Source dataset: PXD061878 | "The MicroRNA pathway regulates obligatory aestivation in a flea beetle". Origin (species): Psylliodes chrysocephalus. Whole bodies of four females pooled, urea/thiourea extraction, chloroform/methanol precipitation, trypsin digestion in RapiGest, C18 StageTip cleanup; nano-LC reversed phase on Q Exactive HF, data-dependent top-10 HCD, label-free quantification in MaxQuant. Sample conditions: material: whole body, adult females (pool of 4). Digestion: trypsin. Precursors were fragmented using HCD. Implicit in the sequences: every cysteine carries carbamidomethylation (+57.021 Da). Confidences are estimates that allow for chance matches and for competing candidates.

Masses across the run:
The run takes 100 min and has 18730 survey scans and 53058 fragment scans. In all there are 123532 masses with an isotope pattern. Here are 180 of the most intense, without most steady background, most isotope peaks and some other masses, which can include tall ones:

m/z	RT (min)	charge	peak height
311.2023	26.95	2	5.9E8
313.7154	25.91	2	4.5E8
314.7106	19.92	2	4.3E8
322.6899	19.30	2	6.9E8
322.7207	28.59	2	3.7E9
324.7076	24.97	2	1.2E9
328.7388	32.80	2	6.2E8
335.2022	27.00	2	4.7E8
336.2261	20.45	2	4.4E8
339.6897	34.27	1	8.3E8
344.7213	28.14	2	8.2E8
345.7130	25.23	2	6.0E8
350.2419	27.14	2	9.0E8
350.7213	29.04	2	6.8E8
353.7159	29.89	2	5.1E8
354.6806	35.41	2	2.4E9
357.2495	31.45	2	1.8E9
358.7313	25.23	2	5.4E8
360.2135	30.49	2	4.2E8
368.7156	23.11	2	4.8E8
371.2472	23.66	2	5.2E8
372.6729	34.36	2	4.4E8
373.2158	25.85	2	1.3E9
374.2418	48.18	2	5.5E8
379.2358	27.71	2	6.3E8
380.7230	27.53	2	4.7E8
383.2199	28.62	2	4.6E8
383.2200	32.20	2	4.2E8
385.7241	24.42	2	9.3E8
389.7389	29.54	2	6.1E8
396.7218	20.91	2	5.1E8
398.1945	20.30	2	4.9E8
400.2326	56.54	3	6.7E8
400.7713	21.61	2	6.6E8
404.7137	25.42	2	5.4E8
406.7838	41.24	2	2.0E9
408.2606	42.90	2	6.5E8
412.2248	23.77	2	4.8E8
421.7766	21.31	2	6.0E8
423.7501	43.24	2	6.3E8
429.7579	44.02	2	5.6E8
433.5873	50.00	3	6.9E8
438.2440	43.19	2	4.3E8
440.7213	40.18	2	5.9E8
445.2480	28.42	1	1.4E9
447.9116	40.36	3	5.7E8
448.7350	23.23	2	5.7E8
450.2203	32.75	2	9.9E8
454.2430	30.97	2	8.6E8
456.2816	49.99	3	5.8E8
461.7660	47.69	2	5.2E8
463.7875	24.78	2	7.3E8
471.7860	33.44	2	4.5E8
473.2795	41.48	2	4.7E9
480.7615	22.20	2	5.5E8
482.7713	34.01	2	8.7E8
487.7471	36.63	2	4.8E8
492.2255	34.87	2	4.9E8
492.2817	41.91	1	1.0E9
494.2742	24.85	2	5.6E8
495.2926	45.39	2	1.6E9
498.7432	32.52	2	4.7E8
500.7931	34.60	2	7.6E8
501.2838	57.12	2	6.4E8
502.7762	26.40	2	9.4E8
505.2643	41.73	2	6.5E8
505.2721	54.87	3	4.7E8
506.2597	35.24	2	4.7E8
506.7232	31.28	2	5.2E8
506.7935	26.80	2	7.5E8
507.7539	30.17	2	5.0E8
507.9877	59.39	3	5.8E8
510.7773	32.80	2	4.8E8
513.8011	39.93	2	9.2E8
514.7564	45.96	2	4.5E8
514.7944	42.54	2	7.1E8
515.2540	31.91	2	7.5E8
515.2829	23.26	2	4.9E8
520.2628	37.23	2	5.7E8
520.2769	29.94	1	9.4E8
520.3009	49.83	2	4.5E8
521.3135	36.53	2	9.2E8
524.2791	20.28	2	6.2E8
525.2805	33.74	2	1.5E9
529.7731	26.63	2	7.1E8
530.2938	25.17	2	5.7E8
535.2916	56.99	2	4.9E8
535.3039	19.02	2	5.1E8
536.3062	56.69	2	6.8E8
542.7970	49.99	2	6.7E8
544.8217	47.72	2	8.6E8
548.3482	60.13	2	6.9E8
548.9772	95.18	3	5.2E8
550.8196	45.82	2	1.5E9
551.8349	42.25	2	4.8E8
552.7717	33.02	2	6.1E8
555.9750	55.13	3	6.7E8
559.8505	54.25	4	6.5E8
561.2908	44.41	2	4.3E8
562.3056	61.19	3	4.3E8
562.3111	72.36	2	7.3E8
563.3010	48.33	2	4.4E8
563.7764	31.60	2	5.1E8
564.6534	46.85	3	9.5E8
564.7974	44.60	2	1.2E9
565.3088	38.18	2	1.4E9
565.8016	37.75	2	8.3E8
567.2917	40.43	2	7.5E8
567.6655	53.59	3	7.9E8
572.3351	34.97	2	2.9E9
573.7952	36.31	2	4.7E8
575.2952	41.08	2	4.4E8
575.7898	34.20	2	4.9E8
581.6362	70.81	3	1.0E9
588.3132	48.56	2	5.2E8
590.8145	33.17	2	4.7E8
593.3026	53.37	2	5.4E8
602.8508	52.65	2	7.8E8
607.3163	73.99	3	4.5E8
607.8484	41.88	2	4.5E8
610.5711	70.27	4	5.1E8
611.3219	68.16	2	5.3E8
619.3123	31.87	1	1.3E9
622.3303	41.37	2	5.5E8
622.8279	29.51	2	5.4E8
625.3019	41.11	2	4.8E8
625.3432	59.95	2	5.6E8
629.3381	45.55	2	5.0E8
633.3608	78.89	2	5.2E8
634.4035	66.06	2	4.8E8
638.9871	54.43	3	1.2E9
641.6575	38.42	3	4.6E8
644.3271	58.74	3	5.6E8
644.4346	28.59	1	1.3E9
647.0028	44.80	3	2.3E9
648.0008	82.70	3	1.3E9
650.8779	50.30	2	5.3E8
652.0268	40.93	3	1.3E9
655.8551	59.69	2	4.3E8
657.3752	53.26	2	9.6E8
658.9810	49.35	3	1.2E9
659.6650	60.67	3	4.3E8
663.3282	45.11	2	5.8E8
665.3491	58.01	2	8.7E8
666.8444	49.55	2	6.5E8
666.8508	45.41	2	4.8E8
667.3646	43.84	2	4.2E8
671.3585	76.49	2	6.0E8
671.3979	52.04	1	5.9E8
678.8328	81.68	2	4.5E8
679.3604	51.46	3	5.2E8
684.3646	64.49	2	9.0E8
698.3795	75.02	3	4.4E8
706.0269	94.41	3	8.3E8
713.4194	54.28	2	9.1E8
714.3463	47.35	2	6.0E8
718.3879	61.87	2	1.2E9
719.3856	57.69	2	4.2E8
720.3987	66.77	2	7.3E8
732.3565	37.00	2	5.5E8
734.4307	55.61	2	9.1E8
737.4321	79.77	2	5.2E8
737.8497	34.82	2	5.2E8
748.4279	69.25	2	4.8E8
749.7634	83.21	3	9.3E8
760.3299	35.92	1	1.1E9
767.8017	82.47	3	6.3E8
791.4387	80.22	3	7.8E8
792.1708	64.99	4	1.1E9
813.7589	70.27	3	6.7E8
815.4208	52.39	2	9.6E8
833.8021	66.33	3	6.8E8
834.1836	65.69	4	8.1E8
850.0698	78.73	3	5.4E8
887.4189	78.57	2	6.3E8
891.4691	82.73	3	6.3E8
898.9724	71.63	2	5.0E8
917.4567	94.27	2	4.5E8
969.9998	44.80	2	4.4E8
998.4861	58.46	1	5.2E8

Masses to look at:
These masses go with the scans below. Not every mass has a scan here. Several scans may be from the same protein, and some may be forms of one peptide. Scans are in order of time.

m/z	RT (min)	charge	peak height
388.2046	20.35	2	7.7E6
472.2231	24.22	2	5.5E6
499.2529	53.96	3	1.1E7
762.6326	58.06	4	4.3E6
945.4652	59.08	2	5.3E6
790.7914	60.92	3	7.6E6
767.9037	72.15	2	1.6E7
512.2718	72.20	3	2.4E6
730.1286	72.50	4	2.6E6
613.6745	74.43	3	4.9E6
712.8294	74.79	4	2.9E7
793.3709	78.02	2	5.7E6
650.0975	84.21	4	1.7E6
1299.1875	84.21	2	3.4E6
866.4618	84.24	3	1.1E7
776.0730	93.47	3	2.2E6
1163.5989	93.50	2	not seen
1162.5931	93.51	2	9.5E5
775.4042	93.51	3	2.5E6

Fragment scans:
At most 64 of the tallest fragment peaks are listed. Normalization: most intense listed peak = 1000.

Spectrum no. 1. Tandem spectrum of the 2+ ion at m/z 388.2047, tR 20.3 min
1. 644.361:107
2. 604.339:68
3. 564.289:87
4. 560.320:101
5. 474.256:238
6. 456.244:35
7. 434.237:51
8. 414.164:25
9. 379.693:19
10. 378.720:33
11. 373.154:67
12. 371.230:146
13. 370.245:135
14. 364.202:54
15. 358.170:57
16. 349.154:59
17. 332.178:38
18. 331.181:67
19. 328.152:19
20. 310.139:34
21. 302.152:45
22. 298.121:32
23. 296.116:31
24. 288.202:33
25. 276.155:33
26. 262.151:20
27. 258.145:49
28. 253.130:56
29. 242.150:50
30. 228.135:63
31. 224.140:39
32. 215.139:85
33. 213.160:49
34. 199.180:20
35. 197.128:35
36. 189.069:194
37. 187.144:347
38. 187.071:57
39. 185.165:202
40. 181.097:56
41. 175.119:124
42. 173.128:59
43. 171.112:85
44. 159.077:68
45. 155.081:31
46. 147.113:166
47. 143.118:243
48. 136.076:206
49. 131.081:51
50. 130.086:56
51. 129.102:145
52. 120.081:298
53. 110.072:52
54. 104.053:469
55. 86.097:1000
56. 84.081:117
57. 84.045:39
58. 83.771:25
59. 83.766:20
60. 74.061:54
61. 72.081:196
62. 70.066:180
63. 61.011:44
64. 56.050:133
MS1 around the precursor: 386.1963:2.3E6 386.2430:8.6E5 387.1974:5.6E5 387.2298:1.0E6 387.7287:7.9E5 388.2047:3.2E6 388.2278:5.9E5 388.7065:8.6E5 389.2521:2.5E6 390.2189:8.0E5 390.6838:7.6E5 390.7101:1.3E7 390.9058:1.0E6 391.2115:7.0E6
Ranking: {"MGLPTEK": "very high, 98%"}
Peak identities: 70.066 is imm. P; 74.061 is imm. T; 84.045 is imm. E-H2O; 84.081 is imm. K-NH3; 86.097 is imm. L/I; 104.053 is imm. M; 129.102 is y1-H2O; 130.086 is y1-NH3; 147.113 is y1; 189.069 is b2; 258.145 is y2-H2O; 276.155 is y2; 302.152 is b3; 310.139 is int(PTE-H2O); 328.152 is int(PTE); 379.693 is prec-NH3²⁺; 456.244 is y4-H2O; 474.256 is y4; 644.361 is y6

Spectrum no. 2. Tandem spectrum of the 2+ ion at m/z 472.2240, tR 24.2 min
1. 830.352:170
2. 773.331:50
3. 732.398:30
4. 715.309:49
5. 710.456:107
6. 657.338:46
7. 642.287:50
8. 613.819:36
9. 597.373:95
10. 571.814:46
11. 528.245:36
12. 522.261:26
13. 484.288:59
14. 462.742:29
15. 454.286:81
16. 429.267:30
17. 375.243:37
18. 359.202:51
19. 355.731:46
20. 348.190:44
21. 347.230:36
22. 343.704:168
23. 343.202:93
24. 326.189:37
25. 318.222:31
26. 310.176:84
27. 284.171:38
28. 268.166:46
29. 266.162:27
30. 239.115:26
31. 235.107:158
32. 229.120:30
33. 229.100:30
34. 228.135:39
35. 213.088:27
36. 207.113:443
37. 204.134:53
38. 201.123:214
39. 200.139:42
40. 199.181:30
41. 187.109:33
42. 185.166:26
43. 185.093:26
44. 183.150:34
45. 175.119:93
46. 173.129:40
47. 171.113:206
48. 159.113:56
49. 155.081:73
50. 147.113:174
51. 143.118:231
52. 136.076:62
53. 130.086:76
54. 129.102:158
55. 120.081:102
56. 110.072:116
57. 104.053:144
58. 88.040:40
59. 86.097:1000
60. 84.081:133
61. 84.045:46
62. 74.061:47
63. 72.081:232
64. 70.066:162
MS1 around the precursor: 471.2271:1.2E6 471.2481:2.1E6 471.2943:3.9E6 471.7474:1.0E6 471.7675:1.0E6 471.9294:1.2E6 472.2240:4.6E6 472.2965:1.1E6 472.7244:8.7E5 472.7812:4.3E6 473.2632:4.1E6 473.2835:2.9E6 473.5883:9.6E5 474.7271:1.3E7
Ranking: {"LGMNSMYK": "very high, 99%"}
Peak identities: 84.081 is imm. K-NH3; 86.097 is imm. L/I; 104.053 is imm. M; 129.102 is y1-H2O; 130.086 is y1-NH3; 136.076 is imm. Y; 143.118 is a2; 147.113 is y1; 171.113 is b2; 310.176 is y2; 528.245 is y4; 642.287 is y5; 773.331 is y6; 830.352 is y7
Apparently also in the isolation window: SFLIHTVK/2 at m/z 472.78, with 235.107 is b2; 347.230 is y3; 348.190 is b3; 484.288 is y4; 597.373 is y5; 710.456 is y6

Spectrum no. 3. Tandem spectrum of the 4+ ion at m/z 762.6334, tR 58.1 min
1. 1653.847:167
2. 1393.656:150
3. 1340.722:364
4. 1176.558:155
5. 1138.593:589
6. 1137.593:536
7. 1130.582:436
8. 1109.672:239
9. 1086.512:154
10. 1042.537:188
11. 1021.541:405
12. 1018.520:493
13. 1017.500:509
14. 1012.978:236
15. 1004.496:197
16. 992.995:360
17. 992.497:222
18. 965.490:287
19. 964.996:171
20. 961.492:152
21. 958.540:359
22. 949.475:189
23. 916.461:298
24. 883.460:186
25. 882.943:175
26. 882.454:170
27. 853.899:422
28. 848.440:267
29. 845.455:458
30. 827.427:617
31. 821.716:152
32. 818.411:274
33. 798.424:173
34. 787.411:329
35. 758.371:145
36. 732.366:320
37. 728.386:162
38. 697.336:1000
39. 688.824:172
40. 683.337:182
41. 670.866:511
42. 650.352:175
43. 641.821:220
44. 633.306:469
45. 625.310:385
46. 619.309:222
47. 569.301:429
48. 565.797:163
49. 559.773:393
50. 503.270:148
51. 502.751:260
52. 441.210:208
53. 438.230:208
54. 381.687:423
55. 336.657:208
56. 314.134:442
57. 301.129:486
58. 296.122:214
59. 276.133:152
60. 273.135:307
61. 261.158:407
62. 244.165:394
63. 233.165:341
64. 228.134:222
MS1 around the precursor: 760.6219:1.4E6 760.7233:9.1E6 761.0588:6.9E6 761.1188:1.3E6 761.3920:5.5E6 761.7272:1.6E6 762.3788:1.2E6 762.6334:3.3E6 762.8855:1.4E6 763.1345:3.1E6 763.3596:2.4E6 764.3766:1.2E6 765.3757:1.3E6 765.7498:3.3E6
Ranking: {"HYGGPIHLENFQPTDPILTEHFLEGGK picked at isotope +1": "very high, 99%"}
Peak identities: 261.158 is y3; 273.135 is a2; 276.133 is int(FQ); 296.122 is int(PTD-H2O); 301.129 is b2; 314.134 is int(PTD); 381.687 is b7²⁺; 438.230 is b8²⁺; 502.751 is b9²⁺; 559.773 is b10²⁺; 565.797 is y10²⁺; 625.310 is b6; 633.306 is b11²⁺; 650.352 is y6; 670.866 is y12²⁺; 688.824 is b12-NH3²⁺; 697.336 is b12²⁺; 728.386 is y13²⁺; 787.411 is y7; 827.427 is y15²⁺; 853.899 is b15²⁺; 882.454 is y16-H2O²⁺; 882.943 is y16-NH3²⁺; 916.461 is y8; 964.996 is y17²⁺; 965.490 is y17²⁺ iso1; 1004.496 is b9; 1017.500 is y9; 1130.582 is y10; 1340.722 is y12; 1393.656 is b12; 1653.847 is y15

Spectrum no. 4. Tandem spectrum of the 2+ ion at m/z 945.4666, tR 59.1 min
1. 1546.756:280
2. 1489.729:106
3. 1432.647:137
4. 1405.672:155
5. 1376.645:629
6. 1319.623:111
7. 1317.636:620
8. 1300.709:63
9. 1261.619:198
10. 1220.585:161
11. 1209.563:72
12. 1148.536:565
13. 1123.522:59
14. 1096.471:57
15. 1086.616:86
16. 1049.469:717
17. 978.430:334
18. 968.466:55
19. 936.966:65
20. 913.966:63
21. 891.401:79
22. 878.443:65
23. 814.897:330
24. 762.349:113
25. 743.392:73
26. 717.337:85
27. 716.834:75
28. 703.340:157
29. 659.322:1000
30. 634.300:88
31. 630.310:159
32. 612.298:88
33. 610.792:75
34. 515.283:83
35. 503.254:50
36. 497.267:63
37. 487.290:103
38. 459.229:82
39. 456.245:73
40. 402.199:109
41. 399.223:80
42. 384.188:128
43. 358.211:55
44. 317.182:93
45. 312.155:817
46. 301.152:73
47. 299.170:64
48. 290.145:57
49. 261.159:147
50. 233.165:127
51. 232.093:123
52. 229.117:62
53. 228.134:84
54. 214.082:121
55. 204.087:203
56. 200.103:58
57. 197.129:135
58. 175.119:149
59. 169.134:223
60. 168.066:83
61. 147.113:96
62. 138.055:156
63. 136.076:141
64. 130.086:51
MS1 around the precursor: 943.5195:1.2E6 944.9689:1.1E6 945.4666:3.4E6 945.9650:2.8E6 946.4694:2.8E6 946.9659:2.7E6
Ranking: not identified

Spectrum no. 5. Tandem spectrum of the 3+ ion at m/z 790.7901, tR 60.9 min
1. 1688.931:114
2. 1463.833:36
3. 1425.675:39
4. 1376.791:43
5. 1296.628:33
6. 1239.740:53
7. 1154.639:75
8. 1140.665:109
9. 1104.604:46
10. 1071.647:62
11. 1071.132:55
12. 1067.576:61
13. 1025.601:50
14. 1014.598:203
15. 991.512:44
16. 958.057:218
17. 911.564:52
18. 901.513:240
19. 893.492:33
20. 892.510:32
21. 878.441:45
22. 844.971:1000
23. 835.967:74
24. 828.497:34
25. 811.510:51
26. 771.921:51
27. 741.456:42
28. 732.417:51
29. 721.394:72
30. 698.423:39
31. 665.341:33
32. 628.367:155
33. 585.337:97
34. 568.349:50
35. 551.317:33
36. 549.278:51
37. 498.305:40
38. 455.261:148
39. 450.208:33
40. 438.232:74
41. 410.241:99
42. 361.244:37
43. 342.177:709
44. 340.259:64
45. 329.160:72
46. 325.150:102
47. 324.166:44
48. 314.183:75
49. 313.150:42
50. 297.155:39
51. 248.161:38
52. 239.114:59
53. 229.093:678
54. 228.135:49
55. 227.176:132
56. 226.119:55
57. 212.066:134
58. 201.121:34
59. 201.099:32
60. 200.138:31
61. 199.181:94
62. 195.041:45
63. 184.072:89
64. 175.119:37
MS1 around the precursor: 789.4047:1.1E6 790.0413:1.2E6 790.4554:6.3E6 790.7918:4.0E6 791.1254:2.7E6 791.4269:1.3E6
Ranking: {"NNLIIIPQSHVTEVLISHITK picked at isotope +1": "very high, 99%"}
Peak identities: 199.181 is int(LI-CO); 200.138 is int(NL-CO); 201.099 is a2; 212.066 is b2-NH3; 226.119 is int(PQ); 227.176 is int(LI); 228.135 is int(NL); 229.093 is b2; 248.161 is y2; 313.150 is int(PQS); 314.183 is a3; 324.166 is b3-H2O; 325.150 is b3-NH3; 340.259 is int(LII); 342.177 is b3; 361.244 is y3; 438.232 is b4-NH3; 450.208 is int(PQSH); 455.261 is b4; 498.305 is y4; 549.278 is int(PQSHV); 551.317 is b5-NH3; 568.349 is b5; 585.337 is y5; 698.423 is y6; 721.394 is b13-H2O²⁺; 732.417 is y13²⁺; 811.510 is y7; 835.967 is y15-H2O²⁺; 844.971 is y15²⁺; 892.510 is y16-H2O²⁺; 901.513 is y16²⁺; 958.057 is y17²⁺; 1014.598 is y18²⁺; 1071.132 is y19²⁺; 1140.665 is y10; 1239.740 is y11; 1376.791 is y12; 1463.833 is y13; 1688.931 is y15

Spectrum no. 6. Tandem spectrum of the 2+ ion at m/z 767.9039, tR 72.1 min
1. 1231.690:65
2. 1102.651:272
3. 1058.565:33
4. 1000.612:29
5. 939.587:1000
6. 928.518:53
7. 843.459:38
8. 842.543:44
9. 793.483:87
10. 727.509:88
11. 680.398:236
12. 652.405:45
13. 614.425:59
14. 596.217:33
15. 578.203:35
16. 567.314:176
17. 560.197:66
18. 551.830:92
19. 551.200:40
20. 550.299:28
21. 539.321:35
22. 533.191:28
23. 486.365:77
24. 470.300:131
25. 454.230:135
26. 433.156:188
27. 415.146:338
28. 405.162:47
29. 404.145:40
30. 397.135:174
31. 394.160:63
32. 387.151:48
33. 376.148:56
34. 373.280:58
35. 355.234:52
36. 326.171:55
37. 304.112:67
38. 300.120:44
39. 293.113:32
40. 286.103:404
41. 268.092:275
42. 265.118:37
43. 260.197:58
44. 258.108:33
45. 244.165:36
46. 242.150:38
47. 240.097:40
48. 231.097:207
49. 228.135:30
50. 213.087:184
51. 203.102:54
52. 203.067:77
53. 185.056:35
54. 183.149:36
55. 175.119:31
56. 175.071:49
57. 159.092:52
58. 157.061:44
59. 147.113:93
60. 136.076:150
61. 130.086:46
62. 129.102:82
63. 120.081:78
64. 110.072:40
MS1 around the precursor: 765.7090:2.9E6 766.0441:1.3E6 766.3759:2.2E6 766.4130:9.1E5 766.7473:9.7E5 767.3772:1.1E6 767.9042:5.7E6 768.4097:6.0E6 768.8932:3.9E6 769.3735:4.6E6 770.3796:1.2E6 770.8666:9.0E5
Ranking: {"DSTEYPDIQLLIK": "very high, 99%"}
Peak identities: 129.102 is y1-H2O; 130.086 is y1-NH3; 136.076 is imm. Y; 147.113 is y1; 175.071 is a2; 185.056 is b2-H2O; 203.067 is b2; 203.102 is int(TE-CO); 213.087 is int(PD); 231.097 is int(TE); 242.150 is int(IQ); 260.197 is y2; 265.118 is int(EY-CO); 286.103 is b3-H2O; 293.113 is int(EY); 304.112 is b3; 326.171 is int(PDI); 355.234 is int(IQL); 373.280 is y3; 376.148 is int(YPD); 394.160 is int(TEY); 405.162 is a4; 415.146 is b4-H2O; 433.156 is b4; 454.230 is int(PDIQ); 470.300 is y8²⁺; 486.365 is y4; 551.830 is y9²⁺; 567.314 is int(PDIQL); 578.203 is b5-H2O; 596.217 is b5; 614.425 is y5; 680.398 is int(PDIQLL); 727.509 is y6; 842.543 is y7; 939.587 is y8; 1102.651 is y9; 1231.690 is y10

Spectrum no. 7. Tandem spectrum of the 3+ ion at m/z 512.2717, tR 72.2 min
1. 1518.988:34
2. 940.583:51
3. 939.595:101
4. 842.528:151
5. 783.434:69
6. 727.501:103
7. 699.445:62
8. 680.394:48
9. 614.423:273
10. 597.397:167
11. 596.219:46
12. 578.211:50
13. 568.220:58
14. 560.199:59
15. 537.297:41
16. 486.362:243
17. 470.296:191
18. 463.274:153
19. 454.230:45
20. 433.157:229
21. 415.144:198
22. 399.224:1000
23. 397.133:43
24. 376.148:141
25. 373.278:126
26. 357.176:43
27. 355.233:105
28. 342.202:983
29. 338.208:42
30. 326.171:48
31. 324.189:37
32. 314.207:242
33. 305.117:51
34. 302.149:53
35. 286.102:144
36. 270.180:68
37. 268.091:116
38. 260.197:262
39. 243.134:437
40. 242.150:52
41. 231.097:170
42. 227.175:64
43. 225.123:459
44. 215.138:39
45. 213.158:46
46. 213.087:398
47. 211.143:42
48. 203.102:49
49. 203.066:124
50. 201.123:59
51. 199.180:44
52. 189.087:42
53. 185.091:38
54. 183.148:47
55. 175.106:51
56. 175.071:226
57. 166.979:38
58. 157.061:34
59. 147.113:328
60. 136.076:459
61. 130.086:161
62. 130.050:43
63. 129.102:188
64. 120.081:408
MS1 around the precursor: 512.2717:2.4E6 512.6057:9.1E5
Same neutral mass as scan 6, in a different charge state and at about the same time. Recurring here: that scan's y2, y3, y4, y5, y6, y7, y8 and y8²⁺.
Ranking: {"DSTEYPDIQLLIK": "very high, 99%"}
Peak identities: 129.102 is y1-H2O; 130.086 is y1-NH3; 136.076 is imm. Y; 147.113 is y1; 175.071 is a2; 203.066 is b2; 260.197 is y2; 286.102 is b3-H2O; 326.171 is int(PDI); 355.233 is int(IQL); 357.176 is int(DIQ); 373.278 is y3; 376.148 is int(YPD); 415.144 is b4-H2O; 433.157 is b4; 454.230 is int(PDIQ); 470.296 is y8²⁺; 486.362 is y4; 568.220 is a5; 578.211 is b5-H2O; 596.219 is b5; 597.397 is y5-NH3; 614.423 is y5; 680.394 is int(PDIQLL); 727.501 is y6; 842.528 is y7; 939.595 is y8

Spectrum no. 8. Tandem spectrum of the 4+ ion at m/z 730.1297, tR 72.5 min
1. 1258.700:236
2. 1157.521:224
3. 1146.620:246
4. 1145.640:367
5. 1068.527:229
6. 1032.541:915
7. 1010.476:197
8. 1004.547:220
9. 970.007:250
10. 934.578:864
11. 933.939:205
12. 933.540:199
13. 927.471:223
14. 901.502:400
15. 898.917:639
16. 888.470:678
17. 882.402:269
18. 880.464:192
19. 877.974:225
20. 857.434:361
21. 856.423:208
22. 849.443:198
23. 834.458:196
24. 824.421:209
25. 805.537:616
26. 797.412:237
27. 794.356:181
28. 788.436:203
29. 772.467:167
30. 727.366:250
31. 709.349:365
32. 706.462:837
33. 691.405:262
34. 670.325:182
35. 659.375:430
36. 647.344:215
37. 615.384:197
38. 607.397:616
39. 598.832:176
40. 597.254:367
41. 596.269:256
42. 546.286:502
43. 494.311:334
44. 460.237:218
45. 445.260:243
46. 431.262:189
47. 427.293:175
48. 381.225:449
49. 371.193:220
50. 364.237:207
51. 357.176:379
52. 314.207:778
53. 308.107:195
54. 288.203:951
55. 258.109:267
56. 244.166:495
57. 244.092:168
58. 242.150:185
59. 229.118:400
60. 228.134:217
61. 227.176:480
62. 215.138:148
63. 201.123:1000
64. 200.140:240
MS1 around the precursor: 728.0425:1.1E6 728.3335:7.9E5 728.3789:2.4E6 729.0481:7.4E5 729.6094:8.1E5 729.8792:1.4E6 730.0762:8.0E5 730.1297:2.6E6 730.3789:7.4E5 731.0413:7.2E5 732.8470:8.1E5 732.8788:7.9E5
Ranking: {"QELQDIFCKPYEGFQVEVVLLHPK picked at isotope +1": "high, 90%"}
Peak identities: 244.166 is y2; 258.109 is b2; 357.176 is int(LQD); 364.237 is int(LLH); 371.193 is b3; 381.225 is y3; 494.311 is y4; 596.269 is b5-H2O; 597.254 is b5-NH3; 607.397 is y5; 706.462 is y6; 709.349 is b6-H2O; 727.366 is b6; 805.537 is y7; 849.443 is y21³⁺; 856.423 is b7-H2O; 857.434 is b7-H2O iso1; 877.974 is y15²⁺; 934.578 is y8

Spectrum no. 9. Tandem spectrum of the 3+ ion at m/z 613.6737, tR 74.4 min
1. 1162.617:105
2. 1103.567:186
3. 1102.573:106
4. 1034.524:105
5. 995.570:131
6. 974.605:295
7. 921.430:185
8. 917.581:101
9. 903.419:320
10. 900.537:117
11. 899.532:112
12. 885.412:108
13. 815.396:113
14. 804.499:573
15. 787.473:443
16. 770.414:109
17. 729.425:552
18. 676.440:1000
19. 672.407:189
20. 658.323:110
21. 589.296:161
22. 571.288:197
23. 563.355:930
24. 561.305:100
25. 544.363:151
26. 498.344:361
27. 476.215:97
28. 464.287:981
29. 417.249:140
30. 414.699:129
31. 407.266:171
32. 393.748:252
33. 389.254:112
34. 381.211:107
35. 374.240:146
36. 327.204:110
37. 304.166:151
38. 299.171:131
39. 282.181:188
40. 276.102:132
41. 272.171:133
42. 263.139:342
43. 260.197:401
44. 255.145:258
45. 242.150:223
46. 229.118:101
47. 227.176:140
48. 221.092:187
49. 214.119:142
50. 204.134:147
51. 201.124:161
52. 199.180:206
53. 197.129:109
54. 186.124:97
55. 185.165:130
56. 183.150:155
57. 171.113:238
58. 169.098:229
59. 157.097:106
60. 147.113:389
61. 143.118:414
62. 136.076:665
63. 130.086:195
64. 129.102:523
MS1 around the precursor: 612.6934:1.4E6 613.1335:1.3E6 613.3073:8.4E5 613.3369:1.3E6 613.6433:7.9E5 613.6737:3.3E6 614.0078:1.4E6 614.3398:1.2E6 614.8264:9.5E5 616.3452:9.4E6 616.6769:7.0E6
Ranking: {"YGTGPLSSTGLQLVGFIK picked at isotope +1": "very high, 99%"}
Peak identities: 129.102 is y1-H2O; 130.086 is y1-NH3; 136.076 is imm. Y; 143.118 is int(GL-CO); 147.113 is y1; 157.097 is int(VG); 171.113 is int(GL); 201.124 is int(LS); 204.134 is y3²⁺; 221.092 is b2; 242.150 is int(LQ); 260.197 is y2; 282.181 is y5²⁺; 299.171 is int(GLQ); 304.166 is int(VGF); 389.254 is y3-H2O; 407.266 is y3; 417.249 is int(LVGF); 464.287 is y4; 476.215 is b5; 561.305 is a6; 563.355 is y5; 571.288 is b6-H2O; 589.296 is b6; 658.323 is b7-H2O; 676.440 is y6; 787.473 is y7-NH3; 804.499 is y7; 903.419 is b10-H2O; 917.581 is y8; 921.430 is b10; 974.605 is y9; 1034.524 is b11

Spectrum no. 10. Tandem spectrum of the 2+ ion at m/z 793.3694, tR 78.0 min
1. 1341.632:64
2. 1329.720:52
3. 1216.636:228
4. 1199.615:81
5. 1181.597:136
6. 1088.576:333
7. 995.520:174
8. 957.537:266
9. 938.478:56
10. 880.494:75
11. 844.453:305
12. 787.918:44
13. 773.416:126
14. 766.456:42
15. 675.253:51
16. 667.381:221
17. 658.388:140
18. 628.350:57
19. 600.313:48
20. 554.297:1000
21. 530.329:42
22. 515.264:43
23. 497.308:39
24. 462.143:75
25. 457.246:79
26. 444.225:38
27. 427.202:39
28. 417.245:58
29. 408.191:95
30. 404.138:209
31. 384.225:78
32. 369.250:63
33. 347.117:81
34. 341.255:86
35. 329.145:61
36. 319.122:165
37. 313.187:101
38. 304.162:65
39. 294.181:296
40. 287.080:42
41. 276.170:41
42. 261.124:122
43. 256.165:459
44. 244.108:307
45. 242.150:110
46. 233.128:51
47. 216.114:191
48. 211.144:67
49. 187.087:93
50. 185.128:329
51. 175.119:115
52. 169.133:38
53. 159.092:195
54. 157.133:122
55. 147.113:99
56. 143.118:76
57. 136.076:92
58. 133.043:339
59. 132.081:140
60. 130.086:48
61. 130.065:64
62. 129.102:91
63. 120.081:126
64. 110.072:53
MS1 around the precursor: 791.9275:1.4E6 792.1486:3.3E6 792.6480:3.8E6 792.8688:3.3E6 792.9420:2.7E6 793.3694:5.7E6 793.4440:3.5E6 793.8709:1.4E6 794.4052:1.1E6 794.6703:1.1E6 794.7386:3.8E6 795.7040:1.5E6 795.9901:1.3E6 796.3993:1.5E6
Ranking: {"GWCWDNVLPYFK picked at isotope +1": "very high, 99%"}
Peak identities: 120.081 is imm. F; 129.102 is y1-H2O; 130.086 is y1-NH3; 133.043 is imm. C(cam); 136.076 is imm. Y; 147.113 is y1; 159.092 is imm. W; 216.114 is a2; 244.108 is b2; 276.170 is y2-H2O; 294.181 is y2; 329.145 is int(DNV); 404.138 is b3; 408.191 is int(PYF); 457.246 is y3; 462.143 is int(CWD); 554.297 is y4; 667.381 is y5; 766.456 is y6; 880.494 is y7; 995.520 is y8; 1181.597 is y9; 1341.632 is y10

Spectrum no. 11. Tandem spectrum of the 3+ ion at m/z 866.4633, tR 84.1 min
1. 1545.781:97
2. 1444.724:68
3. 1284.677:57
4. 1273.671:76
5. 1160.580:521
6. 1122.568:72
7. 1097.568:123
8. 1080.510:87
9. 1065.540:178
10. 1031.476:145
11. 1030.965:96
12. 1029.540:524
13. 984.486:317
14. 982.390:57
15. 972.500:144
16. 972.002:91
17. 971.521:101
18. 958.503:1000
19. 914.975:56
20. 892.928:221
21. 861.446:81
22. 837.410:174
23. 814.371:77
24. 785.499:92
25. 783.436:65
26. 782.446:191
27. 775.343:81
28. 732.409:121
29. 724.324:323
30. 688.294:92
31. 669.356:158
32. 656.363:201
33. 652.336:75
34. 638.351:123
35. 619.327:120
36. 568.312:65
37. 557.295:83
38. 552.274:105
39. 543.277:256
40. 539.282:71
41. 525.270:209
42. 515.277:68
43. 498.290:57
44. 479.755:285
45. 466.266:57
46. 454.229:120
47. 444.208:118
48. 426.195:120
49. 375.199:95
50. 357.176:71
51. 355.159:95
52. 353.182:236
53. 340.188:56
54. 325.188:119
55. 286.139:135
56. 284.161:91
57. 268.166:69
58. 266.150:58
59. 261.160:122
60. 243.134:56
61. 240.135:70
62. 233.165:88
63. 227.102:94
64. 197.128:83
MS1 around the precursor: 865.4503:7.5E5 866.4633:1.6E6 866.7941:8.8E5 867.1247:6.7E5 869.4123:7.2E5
Ranking: {"VADASVIPVSITGNLMAPEIMIAER": "very high, 99%"}
Peak identities: 197.128 is int(PV); 227.102 is int(PE); 243.134 is int(EI); 266.150 is int(PVS-H2O); 284.161 is int(PVS); 286.139 is b3; 340.188 is int(PEI); 357.176 is b4; 375.199 is y3; 426.195 is b5-H2O; 444.208 is b5; 479.755 is y8²⁺; 498.290 is int(PVSIT); 515.277 is y9²⁺; 525.270 is b6-H2O; 543.277 is b6; 619.327 is y5; 638.351 is b7-H2O; 656.363 is b7; 732.409 is y6; 861.446 is y7; 958.503 is y8; 971.521 is y18²⁺; 1029.540 is y9; 1160.580 is y10; 1273.671 is y11; 1444.724 is y13; 1545.781 is y14

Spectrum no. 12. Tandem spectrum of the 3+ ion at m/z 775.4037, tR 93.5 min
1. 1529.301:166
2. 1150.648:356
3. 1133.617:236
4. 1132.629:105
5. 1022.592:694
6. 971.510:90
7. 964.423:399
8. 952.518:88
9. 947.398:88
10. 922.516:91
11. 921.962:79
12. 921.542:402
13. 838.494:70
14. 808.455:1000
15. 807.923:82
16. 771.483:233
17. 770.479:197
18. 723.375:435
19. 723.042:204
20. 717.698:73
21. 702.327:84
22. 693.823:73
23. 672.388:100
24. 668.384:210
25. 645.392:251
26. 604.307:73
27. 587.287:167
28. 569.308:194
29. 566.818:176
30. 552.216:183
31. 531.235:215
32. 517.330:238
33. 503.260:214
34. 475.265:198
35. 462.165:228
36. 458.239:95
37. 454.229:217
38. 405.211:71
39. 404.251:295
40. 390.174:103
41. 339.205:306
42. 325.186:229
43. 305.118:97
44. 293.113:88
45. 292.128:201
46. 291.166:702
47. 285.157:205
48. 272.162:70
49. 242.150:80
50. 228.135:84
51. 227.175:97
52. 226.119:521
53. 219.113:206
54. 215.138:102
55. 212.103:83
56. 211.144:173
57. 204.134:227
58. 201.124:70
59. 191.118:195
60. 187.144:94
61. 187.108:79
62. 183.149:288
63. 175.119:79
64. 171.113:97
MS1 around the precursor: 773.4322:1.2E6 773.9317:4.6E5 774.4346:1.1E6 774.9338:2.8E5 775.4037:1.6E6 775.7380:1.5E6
Ranking: {"FANGLTMNDPLQTLYQLLSGK": "very high, 99%"}
Peak identities: 171.113 is int(GL); 183.149 is int(PL-CO); 187.108 is y2-NH3; 187.144 is int(LT-CO); 191.118 is a2; 201.124 is int(LS); 204.134 is y2; 211.144 is int(PL); 215.138 is int(LT); 219.113 is b2; 227.175 is int(LL); 242.150 is int(LQ); 272.162 is int(GLT); 285.157 is int(NGL); 291.166 is y3; 292.128 is int(YQ); 339.205 is int(PLQ); 390.174 is b4; 404.251 is y4; 405.211 is int(LYQ); 454.229 is int(DPLQ); 462.165 is int(TMND); 475.265 is a5; 503.260 is b5; 517.330 is y5; 566.818 is y10-H2O²⁺; 587.287 is b6-NH3; 604.307 is b6; 645.392 is y6; 672.388 is y12-NH3²⁺; 808.455 is y7; 921.542 is y8; 947.398 is b9-NH3; 964.423 is b9; 1022.592 is y9; 1132.629 is y10-H2O; 1133.617 is y10-NH3; 1150.648 is y10

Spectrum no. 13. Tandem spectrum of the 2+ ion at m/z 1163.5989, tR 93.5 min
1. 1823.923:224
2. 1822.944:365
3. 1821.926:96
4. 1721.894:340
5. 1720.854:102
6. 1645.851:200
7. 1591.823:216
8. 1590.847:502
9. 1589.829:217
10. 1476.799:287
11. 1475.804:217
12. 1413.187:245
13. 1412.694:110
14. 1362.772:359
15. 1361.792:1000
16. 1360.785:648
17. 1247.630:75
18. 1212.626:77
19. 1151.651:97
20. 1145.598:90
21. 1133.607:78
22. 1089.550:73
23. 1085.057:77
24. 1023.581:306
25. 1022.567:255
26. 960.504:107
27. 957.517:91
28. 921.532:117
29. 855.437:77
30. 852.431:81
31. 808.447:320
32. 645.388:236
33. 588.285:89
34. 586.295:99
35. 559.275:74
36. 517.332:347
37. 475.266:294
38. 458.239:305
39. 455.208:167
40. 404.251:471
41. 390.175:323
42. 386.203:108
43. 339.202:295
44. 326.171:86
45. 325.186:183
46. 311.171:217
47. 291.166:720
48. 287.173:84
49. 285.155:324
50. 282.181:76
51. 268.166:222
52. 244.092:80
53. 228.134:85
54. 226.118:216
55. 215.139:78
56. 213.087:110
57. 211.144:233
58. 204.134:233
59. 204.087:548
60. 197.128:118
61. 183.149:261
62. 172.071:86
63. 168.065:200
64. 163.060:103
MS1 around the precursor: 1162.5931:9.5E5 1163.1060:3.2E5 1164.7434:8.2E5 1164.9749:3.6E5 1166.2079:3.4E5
Ranking: {"FANGLTMN[Deamidated]DPLQTLYQLLSGK picked at isotope +1": "high, 85%"}
Peak identities: 204.134 is y2; 285.155 is int(NGL); 291.166 is y3; 326.171 is int(DPL); 339.202 is int(PLQ); 386.203 is int(NGLT); 390.175 is b4; 404.251 is y4; 517.332 is y5; 586.295 is b6-H2O; 645.388 is y6; 808.447 is y7; 852.431 is y15-H2O²⁺; 921.532 is y8; 1089.550 is y20²⁺; 1133.607 is y10-NH3; 1360.785 is y12; 1361.792 is y12 iso1; 1475.804 is y13; 1476.799 is y13 iso1; 1590.847 is y14; 1721.894 is y15; 1822.944 is y16

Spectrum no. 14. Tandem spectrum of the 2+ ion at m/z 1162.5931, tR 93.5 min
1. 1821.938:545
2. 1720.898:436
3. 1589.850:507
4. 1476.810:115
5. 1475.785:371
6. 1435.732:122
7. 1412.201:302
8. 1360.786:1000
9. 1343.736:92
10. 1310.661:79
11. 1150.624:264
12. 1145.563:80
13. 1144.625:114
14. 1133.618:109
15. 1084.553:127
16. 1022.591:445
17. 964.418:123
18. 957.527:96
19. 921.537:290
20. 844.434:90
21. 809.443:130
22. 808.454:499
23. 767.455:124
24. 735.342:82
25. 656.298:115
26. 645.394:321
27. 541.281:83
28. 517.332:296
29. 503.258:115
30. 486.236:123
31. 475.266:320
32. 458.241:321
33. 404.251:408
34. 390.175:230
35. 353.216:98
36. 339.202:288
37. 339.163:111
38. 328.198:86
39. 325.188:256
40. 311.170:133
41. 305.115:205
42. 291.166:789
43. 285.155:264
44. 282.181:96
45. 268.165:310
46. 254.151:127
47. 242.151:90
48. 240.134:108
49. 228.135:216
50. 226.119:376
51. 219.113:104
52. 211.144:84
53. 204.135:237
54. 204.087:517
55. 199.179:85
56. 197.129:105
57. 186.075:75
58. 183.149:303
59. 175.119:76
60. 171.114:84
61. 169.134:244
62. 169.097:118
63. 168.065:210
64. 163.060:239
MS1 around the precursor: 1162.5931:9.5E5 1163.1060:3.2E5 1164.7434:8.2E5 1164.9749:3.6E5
The same neutral mass as scan 12, at another charge and at about the same time. Shared peaks include that scan's y3, y4, y5, y6, y7, y8, y9 and y10.
Ranking: {"FANGLTMNDPLQTLYQLLSGK": "high, 90%"}
Peak identities: 171.114 is int(GL); 183.149 is int(PL-CO); 204.135 is y2; 211.144 is int(PL); 219.113 is b2; 242.151 is int(LQ); 285.155 is int(NGL); 291.166 is y3; 339.202 is int(PLQ); 390.175 is b4; 404.251 is y4; 475.266 is a5; 486.236 is b5-NH3; 503.258 is b5; 517.332 is y5; 645.394 is y6; 735.342 is b7; 808.454 is y7; 921.537 is y8; 964.418 is b9; 1022.591 is y9; 1133.618 is y10-NH3; 1150.624 is y10; 1343.736 is y12-NH3; 1360.786 is y12; 1475.785 is y13; 1589.850 is y14; 1720.898 is y15; 1821.938 is y16

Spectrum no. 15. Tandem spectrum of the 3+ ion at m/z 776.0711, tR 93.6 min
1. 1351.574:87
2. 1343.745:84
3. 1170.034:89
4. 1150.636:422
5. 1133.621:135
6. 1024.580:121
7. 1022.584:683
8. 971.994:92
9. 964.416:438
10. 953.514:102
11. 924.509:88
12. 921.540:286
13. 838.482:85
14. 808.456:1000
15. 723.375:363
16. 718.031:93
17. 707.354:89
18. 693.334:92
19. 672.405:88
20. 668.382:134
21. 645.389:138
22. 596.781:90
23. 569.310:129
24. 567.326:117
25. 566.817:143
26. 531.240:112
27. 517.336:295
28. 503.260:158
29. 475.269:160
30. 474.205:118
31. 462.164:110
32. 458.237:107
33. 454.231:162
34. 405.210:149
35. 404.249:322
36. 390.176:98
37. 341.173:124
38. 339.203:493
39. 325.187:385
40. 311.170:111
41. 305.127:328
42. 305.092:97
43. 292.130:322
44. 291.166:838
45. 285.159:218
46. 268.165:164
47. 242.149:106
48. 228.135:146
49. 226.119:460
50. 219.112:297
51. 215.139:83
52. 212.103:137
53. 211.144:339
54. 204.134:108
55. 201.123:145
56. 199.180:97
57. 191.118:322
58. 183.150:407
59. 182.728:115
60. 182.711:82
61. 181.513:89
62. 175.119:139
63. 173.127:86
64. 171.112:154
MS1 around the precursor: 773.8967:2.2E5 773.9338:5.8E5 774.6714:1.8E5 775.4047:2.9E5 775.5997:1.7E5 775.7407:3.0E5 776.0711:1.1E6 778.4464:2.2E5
Ranking: {"FANGLTMNDPLQTLYQLLSGK picked at isotope +2": "very high, 99%"}
Peak identities: 171.112 is int(GL); 173.127 is int(LS-CO); 183.150 is int(PL-CO); 191.118 is a2; 201.123 is int(LS); 204.134 is y2; 211.144 is int(PL); 215.139 is int(LT); 219.112 is b2; 242.149 is int(LQ); 291.166 is y3; 292.130 is int(YQ); 339.203 is int(PLQ); 390.176 is b4; 404.249 is y4; 405.210 is int(LYQ); 454.231 is int(DPLQ); 462.164 is int(TMND); 475.269 is a5; 503.260 is b5; 517.336 is y5; 566.817 is y10-H2O²⁺; 645.389 is y6; 808.456 is y7; 921.540 is y8; 964.416 is b9; 1022.584 is y9; 1133.621 is y10-NH3; 1150.636 is y10; 1343.745 is y12-NH3

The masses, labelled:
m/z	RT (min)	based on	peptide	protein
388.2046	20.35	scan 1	MGLPTEK	Glucose-methanol-choline oxidoreductase N-terminal domain-containing protein (A0A9P0CWK8)
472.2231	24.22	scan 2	LGMNSMYK	Glucose-methanol-choline oxidoreductase N-terminal domain-containing protein (A0A9P0CWK8)
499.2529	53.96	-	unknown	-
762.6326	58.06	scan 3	HYGGPIHLENFQPTDPILTEHFLEGGK picked at isotope +1	Glucose-methanol-choline oxidoreductase N-terminal domain-containing protein (A0A9P0CWK8)
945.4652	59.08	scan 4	unknown	-
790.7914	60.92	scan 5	NNLIIIPQSHVTEVLISHITK picked at isotope +1	Glucose-methanol-choline oxidoreductase N-terminal domain-containing protein (A0A9P0CWK8)
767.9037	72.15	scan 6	DSTEYPDIQLLIK	Glucose-methanol-choline oxidoreductase N-terminal domain-containing protein (A0A9P0CWK8)
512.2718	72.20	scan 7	DSTEYPDIQLLIK	Glucose-methanol-choline oxidoreductase N-terminal domain-containing protein (A0A9P0CWK8)
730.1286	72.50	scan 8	QELQDIFCKPYEGFQVEVVLLHPK picked at isotope +1	Glucose-methanol-choline oxidoreductase N-terminal domain-containing protein (A0A9P0CWK8)
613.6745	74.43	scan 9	YGTGPLSSTGLQLVGFIK picked at isotope +1	Glucose-methanol-choline oxidoreductase N-terminal domain-containing protein (A0A9P0CWK8)
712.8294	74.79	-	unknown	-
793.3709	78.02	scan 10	GWCWDNVLPYFK picked at isotope +1	Glucose-methanol-choline oxidoreductase N-terminal domain-containing protein (A0A9P0CWK8)
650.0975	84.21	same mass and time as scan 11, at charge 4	VADASVIPVSITGNLMAPEIMIAER	Glucose-methanol-choline oxidoreductase N-terminal domain-containing protein (A0A9P0CWK8)
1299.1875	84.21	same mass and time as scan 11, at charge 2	VADASVIPVSITGNLMAPEIMIAER	Glucose-methanol-choline oxidoreductase N-terminal domain-containing protein (A0A9P0CWK8)
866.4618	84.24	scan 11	VADASVIPVSITGNLMAPEIMIAER	Glucose-methanol-choline oxidoreductase N-terminal domain-containing protein (A0A9P0CWK8)
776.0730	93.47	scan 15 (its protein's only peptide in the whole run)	FANGLTMNDPLQTLYQLLSGK picked at isotope +2	Protein transport protein sec16 (A0A9P0GKA2) (rests on one peptide)
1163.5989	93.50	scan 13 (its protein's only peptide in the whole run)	FANGLTMN[Deamidated]DPLQTLYQLLSGK picked at isotope +1	Protein transport protein sec16 (A0A9P0GKA2) (rests on one peptide)
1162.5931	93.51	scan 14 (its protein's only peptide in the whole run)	FANGLTMNDPLQTLYQLLSGK	Protein transport protein sec16 (A0A9P0GKA2) (rests on one peptide)
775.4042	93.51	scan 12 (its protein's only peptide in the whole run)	FANGLTMNDPLQTLYQLLSGK	Protein transport protein sec16 (A0A9P0GKA2) (rests on one peptide)

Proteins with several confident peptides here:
- Scans 1, 2, 3, 5, 6, 7, 8, 9, 10 and 11: 9 peptides of Glucose-methanol-choline oxidoreductase N-terminal domain-containing protein (PSYICH_LOCUS8376, A0A9P0CWK8). These scans cover residues 36-43, 183-194, 210-236, 280-300, 486-503, 509-521, 539-562, 657-663 and 681-705 of its 718 residues.